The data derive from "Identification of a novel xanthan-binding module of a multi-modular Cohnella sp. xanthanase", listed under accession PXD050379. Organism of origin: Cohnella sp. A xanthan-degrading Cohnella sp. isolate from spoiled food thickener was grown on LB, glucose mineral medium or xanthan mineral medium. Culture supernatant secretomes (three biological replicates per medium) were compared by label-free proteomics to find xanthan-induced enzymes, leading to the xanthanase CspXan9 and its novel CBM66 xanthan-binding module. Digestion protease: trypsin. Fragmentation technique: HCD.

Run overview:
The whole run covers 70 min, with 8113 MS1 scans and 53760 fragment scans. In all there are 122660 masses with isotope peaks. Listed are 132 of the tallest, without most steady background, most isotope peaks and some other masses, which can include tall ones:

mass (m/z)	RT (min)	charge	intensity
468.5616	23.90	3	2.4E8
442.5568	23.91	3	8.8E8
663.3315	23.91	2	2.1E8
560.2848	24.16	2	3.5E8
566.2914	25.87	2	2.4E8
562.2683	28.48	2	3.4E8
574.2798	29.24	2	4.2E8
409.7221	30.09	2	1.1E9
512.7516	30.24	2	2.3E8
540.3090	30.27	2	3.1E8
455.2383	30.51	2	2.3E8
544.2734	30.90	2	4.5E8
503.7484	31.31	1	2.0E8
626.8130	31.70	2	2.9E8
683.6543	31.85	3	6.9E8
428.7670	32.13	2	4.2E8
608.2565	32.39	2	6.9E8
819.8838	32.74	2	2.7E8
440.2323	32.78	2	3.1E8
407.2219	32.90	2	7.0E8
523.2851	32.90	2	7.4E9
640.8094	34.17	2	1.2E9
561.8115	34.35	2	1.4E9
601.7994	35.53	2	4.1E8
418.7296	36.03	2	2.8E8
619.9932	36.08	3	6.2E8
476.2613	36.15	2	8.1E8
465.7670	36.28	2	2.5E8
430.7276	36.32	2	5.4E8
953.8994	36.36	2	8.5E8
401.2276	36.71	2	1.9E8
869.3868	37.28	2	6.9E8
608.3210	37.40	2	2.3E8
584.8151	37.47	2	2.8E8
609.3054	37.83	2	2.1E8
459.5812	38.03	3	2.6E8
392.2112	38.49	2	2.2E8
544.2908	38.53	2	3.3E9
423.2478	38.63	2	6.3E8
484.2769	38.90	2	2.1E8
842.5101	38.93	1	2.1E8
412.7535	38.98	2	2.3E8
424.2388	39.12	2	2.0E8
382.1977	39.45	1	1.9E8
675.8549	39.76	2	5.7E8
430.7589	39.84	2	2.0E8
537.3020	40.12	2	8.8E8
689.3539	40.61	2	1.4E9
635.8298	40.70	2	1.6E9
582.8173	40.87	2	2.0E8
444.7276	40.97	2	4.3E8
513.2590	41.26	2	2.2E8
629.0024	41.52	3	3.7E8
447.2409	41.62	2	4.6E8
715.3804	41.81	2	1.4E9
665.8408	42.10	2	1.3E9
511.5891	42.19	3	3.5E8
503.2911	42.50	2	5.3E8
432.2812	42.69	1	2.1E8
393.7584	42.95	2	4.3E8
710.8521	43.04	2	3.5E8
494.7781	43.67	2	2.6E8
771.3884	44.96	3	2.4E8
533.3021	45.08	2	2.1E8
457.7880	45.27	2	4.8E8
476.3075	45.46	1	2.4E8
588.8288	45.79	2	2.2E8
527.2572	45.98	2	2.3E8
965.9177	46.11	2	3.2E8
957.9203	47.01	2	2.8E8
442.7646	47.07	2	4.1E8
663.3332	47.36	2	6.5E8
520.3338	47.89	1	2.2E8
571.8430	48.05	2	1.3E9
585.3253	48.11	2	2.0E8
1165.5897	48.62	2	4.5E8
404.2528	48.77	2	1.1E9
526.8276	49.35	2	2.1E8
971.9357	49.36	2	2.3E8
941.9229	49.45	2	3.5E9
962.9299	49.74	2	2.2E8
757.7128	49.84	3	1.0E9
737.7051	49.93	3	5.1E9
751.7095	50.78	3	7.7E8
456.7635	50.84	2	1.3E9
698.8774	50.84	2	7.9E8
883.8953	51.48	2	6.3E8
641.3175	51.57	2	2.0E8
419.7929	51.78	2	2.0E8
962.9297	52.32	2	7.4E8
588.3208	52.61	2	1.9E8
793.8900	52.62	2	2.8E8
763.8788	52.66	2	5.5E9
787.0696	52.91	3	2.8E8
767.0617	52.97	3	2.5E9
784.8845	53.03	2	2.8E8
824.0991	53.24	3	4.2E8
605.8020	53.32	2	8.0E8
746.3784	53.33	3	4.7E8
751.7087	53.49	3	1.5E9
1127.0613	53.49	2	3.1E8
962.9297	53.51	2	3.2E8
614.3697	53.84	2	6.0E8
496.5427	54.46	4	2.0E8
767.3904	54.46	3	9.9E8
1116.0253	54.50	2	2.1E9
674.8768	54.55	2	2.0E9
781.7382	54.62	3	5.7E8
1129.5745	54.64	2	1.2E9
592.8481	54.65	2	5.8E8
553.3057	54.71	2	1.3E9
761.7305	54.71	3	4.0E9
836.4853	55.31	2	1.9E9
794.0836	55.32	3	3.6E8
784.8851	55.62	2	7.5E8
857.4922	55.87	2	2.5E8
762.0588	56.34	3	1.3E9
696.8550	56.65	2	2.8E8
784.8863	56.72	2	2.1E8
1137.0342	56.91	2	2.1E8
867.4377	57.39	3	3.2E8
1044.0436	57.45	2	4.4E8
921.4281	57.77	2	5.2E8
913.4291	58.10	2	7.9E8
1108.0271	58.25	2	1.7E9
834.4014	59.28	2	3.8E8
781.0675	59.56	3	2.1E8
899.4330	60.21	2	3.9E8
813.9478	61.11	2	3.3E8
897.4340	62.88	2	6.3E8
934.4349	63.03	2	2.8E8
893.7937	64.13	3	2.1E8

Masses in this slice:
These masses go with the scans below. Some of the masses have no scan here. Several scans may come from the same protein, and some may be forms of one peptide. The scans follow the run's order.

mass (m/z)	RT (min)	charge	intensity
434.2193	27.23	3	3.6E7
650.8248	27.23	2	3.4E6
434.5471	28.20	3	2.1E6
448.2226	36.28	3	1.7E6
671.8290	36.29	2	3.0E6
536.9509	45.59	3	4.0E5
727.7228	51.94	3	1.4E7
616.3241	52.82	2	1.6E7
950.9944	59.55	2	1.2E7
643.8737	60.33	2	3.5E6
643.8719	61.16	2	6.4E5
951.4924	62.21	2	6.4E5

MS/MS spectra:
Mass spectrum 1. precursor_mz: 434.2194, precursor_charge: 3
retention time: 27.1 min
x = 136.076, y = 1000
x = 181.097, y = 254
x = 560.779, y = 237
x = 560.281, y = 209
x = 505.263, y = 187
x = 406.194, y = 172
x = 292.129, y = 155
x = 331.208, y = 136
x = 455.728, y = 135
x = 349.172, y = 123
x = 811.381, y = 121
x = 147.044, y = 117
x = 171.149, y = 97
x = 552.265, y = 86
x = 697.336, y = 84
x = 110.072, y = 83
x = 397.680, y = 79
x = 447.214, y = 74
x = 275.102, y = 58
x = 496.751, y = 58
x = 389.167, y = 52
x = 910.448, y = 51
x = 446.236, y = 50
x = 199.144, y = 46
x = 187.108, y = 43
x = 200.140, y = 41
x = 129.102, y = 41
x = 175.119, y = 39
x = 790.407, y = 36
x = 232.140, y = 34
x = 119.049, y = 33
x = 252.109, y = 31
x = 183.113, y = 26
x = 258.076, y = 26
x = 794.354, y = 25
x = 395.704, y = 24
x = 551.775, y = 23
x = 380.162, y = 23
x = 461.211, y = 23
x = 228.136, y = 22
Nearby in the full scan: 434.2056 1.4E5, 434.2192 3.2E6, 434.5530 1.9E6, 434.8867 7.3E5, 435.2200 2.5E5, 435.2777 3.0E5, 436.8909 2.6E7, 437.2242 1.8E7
Fragment annotation:
y1 +R	175.119
y2 +G	232.140
y3 +V	331.208
y4 +D	446.236
y5 +N	560.281
y6 +H	697.336
y6++	349.172
y7 +N	811.381
y7++	406.194
y8 +V	910.448
y8++	455.728
y9++ +V	505.263
b2 +YQ	292.129
y7-NH3	794.354
y7-NH3++	397.680
y8-NH3++	447.214
y9-NH3++	496.751
y10-NH3++	560.779
b2-NH3	275.102
internal VV-CO	171.149
internal VV	199.144
internal QV-CO	200.140
internal QV	228.136
internal NH	252.109
Imm-H	110.072
Imm-Y	136.076
Candidate: YQVVNHNDVGR, almost certain, 99%

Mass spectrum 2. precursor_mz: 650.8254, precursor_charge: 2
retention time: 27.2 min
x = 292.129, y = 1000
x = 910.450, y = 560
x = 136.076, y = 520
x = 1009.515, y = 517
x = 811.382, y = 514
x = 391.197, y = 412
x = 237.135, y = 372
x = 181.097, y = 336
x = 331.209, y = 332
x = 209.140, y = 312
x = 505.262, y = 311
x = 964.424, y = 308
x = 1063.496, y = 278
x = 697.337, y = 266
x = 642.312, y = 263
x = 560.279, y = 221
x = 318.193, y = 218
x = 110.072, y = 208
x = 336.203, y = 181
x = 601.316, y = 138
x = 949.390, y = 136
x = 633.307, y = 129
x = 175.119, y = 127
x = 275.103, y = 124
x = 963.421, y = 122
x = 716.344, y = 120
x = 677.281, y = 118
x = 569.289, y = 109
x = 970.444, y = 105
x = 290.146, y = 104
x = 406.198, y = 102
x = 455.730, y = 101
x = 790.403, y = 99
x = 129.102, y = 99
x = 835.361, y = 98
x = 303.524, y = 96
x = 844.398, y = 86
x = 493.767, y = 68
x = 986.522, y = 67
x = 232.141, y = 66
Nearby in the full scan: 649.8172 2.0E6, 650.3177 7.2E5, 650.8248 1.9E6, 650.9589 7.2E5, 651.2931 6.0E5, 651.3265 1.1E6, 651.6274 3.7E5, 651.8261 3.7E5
Same neutral mass as scan 1, at another charge and at about the same time. Shared peaks include scan 1's y3, y5, y6, y7, y7++, y8, y8++ and y9++.
Fragment annotation:
y1 +R	175.119
y2 +G	232.141
y3 +V	331.209
y5 +ND	560.279
y6 +H	697.337
y7 +N	811.382
y7++	406.198
y8 +V	910.450
y8++	455.730
y9 +V	1009.515
y9++	505.262
y10++ +Q	569.289
b2 +YQ	292.129
b3 +V	391.197
b8	970.444
b2-NH3	275.103
prec-NH3++	642.312
Imm-H	110.072
Imm-Y	136.076
Candidate: YQVVNHNDVGR, almost certain, 99%

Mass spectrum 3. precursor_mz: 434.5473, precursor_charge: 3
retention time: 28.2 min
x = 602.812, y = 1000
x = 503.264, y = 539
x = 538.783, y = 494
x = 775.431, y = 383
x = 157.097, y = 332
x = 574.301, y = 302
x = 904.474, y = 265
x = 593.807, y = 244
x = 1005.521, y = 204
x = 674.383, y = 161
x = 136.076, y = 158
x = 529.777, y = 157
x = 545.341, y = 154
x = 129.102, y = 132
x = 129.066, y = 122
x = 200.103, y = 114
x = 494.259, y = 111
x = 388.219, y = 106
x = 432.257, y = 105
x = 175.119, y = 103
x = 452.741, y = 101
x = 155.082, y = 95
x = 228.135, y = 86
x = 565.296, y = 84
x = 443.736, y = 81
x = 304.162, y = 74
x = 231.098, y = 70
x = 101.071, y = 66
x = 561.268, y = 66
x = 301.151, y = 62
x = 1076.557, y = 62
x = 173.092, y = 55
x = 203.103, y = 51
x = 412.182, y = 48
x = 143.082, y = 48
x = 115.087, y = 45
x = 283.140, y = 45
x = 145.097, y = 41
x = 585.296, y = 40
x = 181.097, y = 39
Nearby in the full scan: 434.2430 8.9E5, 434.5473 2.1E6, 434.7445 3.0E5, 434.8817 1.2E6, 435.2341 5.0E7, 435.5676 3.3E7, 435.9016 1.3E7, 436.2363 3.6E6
Fragment annotation: no ion series assigned
Candidate: unidentified

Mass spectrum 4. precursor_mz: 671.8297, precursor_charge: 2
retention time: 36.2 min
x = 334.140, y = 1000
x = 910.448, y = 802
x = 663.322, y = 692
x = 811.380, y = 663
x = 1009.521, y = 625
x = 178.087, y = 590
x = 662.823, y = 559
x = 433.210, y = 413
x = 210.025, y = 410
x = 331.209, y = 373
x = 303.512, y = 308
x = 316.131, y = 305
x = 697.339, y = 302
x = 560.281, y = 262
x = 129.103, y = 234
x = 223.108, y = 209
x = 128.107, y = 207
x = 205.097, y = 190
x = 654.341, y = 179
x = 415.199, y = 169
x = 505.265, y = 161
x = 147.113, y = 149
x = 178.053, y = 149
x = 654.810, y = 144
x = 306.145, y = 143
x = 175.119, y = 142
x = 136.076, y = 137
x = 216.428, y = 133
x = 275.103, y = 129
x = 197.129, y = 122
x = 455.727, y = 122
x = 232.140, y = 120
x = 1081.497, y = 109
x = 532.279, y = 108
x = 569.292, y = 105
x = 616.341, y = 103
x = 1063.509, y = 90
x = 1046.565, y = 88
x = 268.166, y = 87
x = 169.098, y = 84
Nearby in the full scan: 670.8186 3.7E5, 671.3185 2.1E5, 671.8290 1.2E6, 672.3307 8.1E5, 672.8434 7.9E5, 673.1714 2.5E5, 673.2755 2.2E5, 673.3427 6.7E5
Relative to scan 1, the neutral mass is about 42.01 Da heavier. Recurring here: that scan's y2, y3, y5, y6, y7, y8, y8++ and y9++. Shifted by that mass: that scan's b2 to 334.140.
Fragment annotation:
y1 +R	175.119
y2 +G	232.140
y3 +V	331.209
y5 +ND	560.281
y6 +H	697.339
y7 +N	811.380
y8 +V	910.448
y8++	455.727
y9 +V	1009.521
y9++	505.265
y10++ +Q	569.292
b2 +[Acetyl]-YQ	334.140
b3 +V	433.210
b4 +V	532.279
b2-H2O	316.131
b3-H2O	415.199
a1	178.087
a2	306.145
prec-H2O++	662.823
prec-NH3++	663.322
Imm-Y	136.076
Candidate: [Acetyl]-YQVVNHNDVGR, highly likely, 85%

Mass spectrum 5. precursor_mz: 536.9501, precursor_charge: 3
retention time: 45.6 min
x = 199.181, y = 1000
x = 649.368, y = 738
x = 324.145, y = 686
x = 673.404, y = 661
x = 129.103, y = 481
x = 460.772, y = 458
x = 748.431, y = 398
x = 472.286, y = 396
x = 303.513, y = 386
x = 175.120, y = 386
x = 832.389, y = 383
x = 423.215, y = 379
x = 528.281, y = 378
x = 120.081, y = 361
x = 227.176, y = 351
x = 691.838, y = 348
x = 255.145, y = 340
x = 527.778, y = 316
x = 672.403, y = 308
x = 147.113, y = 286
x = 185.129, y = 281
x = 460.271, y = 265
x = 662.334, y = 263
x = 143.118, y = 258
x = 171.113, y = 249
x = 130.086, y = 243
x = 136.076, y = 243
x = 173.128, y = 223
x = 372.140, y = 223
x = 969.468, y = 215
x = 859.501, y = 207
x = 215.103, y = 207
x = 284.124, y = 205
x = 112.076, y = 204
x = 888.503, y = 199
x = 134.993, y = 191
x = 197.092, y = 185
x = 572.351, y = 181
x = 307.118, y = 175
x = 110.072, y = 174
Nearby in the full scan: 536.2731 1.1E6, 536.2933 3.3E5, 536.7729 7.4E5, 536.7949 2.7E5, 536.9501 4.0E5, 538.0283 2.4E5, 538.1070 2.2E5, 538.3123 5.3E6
Fragment annotation:
y1 +R	175.120
y9	969.468
y13++	691.838
b2 +LI	227.176
a2	199.181
Imm-H	110.072
Candidate: LIGLDQDDTALAHAR, about even, 60%

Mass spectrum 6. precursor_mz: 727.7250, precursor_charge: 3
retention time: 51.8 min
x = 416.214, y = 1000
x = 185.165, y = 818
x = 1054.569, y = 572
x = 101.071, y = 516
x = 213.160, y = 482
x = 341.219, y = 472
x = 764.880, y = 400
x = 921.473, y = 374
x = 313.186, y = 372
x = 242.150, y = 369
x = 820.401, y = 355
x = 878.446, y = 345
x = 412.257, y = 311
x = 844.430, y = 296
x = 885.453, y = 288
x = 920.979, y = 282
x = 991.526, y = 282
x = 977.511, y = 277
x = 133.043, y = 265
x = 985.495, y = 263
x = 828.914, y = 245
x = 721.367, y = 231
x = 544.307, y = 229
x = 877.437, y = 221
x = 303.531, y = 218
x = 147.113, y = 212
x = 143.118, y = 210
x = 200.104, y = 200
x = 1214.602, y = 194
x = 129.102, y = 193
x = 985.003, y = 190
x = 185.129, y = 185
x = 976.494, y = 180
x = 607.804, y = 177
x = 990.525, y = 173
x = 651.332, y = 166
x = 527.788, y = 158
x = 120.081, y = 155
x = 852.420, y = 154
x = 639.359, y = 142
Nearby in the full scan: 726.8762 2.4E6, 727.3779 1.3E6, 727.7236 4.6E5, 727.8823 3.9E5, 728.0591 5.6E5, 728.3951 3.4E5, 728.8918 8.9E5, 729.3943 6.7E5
Fragment annotation:
y1 +K	147.113
y4 +PGD	416.214
y5 +K	544.307
y7 +NW	844.430
y9 +PI	1054.569
y9++	527.788
y10 +C[Carbamidomethyl]	1214.602
y10++	607.804
y13++ +GGL	721.367
y14++ +S	764.880
y15++ +Q	828.914
y16++ +L	885.453
y17++ +A	920.979
y18++ +Q	985.003
b2 +VL	213.160
b3 +Q	341.219
b4 +A	412.257
y1-H2O	129.102
y15-NH3++	820.401
y18-NH3++	976.494
a2	185.165
internal AL	185.129
internal QA	200.104
internal LQ	242.150
internal LQA	313.186
internal PINWK	639.359
Imm-Q	101.071
Imm-C(cam)	133.043
y17++ iso1	921.473
Candidate: VLQALQSGGLC[Carbamidomethyl]PINWKPGDK, almost certain, 99%

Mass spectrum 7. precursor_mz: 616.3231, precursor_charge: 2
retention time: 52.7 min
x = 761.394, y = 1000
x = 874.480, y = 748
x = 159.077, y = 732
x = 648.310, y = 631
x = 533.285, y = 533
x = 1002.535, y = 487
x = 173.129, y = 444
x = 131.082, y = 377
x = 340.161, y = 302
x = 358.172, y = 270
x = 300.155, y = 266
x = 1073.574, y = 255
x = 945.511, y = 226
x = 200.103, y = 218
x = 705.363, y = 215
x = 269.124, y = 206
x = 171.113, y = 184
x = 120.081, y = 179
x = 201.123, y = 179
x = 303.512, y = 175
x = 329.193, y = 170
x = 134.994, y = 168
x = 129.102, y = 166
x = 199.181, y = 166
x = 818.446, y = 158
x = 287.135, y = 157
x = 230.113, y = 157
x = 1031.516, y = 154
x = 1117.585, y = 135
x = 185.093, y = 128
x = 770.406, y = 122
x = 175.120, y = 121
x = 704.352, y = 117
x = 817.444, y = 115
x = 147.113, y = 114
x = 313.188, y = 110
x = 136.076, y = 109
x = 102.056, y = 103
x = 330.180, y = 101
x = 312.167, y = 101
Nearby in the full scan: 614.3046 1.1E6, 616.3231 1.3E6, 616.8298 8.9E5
Fragment annotation:
y1 +R	175.120
y5	648.310
y6 +I	761.394
y7 +L	874.480
y8 +A	945.511
b3 +GAA	200.103
b4 +S	287.135
b5 +A	358.172
b4-H2O	269.124
b5-H2O	340.161
a5	330.180
internal AAS	230.113
Imm-E	102.056
Candidate: GAASALIAEC[Carbamidomethyl]IR, highly likely, 90%

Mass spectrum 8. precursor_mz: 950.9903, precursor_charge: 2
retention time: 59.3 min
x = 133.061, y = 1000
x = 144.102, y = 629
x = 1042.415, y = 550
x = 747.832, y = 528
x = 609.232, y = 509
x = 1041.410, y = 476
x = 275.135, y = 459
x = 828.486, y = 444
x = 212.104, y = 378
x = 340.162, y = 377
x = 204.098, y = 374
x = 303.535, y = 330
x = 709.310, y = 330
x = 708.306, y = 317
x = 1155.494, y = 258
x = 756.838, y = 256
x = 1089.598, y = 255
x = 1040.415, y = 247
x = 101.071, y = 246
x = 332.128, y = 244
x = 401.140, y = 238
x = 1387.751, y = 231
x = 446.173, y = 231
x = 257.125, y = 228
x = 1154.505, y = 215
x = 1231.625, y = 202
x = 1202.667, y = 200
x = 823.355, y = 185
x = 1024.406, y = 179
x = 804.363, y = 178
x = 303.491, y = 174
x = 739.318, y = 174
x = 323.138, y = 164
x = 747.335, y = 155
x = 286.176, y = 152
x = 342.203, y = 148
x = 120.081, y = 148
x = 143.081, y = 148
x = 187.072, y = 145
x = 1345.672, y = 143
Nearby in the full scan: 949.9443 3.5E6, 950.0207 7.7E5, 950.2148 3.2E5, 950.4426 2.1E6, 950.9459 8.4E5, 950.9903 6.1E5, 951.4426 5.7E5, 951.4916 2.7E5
Fragment annotation:
y8	828.486
y10 +NF	1089.598
y11 +L	1202.667
y13 +GQ	1387.751
b4	401.140
Imm-Q	101.071
Imm-F	120.081
Candidate: NDNGLGQLNFPLAADITK, highly likely, 90%

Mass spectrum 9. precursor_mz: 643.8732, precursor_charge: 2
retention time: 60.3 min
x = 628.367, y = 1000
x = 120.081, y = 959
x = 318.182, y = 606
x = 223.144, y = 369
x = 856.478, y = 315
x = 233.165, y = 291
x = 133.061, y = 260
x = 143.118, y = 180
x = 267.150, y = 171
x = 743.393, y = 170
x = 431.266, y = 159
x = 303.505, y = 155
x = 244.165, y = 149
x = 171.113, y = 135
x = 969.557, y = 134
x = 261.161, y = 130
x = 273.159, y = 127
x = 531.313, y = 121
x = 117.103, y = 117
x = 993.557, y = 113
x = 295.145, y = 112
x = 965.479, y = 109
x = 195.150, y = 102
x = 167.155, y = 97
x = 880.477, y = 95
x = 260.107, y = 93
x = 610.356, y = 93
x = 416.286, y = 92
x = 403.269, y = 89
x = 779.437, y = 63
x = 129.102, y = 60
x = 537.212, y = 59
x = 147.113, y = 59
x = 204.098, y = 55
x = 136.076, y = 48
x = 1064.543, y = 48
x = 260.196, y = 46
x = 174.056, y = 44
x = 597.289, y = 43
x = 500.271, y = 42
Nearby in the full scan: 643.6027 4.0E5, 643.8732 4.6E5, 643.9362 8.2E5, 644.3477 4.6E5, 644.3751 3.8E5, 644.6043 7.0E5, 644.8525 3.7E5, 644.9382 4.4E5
Fragment annotation:
y1 +K	147.113
y2 +L	260.196
y4 +GV	416.286
y5 +D	531.313
y6 +P	628.367
y7 +D	743.393
y8 +I	856.478
y9 +I	969.557
b2 +GL	171.113
b3 +F	318.182
b4 +I	431.266
y1-H2O	129.102
y6-H2O	610.356
a2	143.118
a4	403.269
internal LF-CO	233.165
internal LF	261.161
Imm-F	120.081
Candidate: GLFIIDPDGVLK, almost certain, 99%

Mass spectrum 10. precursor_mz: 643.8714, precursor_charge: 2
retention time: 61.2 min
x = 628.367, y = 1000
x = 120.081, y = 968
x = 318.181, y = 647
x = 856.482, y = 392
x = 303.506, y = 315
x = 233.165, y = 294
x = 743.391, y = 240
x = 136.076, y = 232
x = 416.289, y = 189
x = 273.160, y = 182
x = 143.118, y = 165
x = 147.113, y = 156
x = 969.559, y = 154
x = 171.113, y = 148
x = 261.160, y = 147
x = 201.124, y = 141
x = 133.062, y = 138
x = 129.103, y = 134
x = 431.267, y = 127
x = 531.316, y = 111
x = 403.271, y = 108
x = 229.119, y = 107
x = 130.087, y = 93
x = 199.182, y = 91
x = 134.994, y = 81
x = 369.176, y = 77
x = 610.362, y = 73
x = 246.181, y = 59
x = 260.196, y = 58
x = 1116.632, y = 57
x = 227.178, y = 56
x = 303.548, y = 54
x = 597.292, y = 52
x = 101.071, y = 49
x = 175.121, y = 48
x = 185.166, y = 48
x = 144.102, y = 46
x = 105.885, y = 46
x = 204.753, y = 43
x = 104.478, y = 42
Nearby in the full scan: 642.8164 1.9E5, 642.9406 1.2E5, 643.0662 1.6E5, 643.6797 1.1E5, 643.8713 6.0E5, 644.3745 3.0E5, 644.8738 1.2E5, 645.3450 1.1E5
Same precursor as scan 9. The peaks in common include scan 9's y1, y2, y4, y5, y6, y7, y8 and y9.
Fragment annotation:
y1 +K	147.113
y2 +L	260.196
y4 +GV	416.289
y5 +D	531.316
y6 +P	628.367
y7 +D	743.391
y8 +I	856.482
y9 +I	969.559
y10 +F	1116.632
b2 +GL	171.113
b3 +F	318.181
b4 +I	431.267
y1-H2O	129.103
y1-NH3	130.087
y6-H2O	610.362
a2	143.118
a4	403.271
internal II-CO	199.182
internal ID-CO	201.124
internal II	227.178
internal ID	229.119
internal LF-CO	233.165
internal LF	261.160
internal PDGV	369.176
Imm-F	120.081
Candidate: GLFIIDPDGVLK, almost certain, 99%

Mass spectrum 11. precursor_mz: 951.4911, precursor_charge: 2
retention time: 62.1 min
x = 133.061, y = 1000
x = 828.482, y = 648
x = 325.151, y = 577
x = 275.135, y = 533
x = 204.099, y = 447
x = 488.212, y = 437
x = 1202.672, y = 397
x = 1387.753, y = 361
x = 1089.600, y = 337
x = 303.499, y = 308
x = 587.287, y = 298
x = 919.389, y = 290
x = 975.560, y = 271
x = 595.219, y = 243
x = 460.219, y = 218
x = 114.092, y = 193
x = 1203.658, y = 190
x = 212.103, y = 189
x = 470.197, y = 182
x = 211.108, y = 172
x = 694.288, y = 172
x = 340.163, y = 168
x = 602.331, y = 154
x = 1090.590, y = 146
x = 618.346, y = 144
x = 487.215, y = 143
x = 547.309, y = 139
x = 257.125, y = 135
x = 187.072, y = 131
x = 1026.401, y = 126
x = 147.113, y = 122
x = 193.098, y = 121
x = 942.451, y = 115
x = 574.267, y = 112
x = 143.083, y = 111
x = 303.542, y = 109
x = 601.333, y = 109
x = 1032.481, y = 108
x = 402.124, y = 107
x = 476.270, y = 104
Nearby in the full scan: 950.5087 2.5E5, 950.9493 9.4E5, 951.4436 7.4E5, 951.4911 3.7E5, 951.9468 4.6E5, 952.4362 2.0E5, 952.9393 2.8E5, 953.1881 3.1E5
Relative to scan 8, the neutral mass is about 1.00 Da heavier. Shared peaks include that scan's y8, y10, y11 and y13.
Fragment annotation:
y1 +K	147.113
y4 +DIT	476.270
y5 +A	547.309
y6 +A	618.346
y8 +PL	828.482
y9 +F	975.560
y10 +N	1089.600
y11 +L	1202.672
y13 +GQ	1387.753
b4	402.124
Candidate: NDN[Deamidated]GLGQLNFPLAADITK, more likely than not, 70%; or N[Deamidated]DNGLGQLNFPLAADITK, less likely, 25%

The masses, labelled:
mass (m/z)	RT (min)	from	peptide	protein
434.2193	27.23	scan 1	YQVVNHNDVGR	Peroxiredoxin (A0ABT6TJY9)
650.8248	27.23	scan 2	YQVVNHNDVGR	Peroxiredoxin (A0ABT6TJY9)
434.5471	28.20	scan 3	not assigned	-
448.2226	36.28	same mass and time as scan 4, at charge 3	[Acetyl]-YQVVNHNDVGR	Peroxiredoxin (A0ABT6TJY9)
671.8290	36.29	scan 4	[Acetyl]-YQVVNHNDVGR	Peroxiredoxin (A0ABT6TJY9)
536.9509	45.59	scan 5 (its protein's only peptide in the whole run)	LIGLDQDDTALAHAR (uncertain)	rsmH, if the peptide is right (rests on one peptide)
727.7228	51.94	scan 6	VLQALQSGGLC[Carbamidomethyl]PINWKPGDK	Peroxiredoxin (A0ABT6TJY9)
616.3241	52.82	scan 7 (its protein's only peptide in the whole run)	GAASALIAEC[Carbamidomethyl]IR	GNAT family N-acetyltransferase (A0ABT6TQB9) (rests on one peptide)
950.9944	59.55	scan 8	NDNGLGQLNFPLAADITK	Peroxiredoxin (A0ABT6TJY9)
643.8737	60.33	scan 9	GLFIIDPDGVLK	Peroxiredoxin (A0ABT6TJY9)
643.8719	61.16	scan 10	GLFIIDPDGVLK	Peroxiredoxin (A0ABT6TJY9)
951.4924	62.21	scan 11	NDN[Deamidated]GLGQLNFPLAADITK (site uncertain)	Peroxiredoxin (A0ABT6TJY9)

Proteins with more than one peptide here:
- Scans 1, 2, 4, 6, 8, 9, 10 and 11: 4 peptides of Peroxiredoxin (KB449_19470, A0ABT6TJY9, Cohnella hashimotonis). These scans cover residues 92-109, 128-150 and 158-177 of its 182 residues.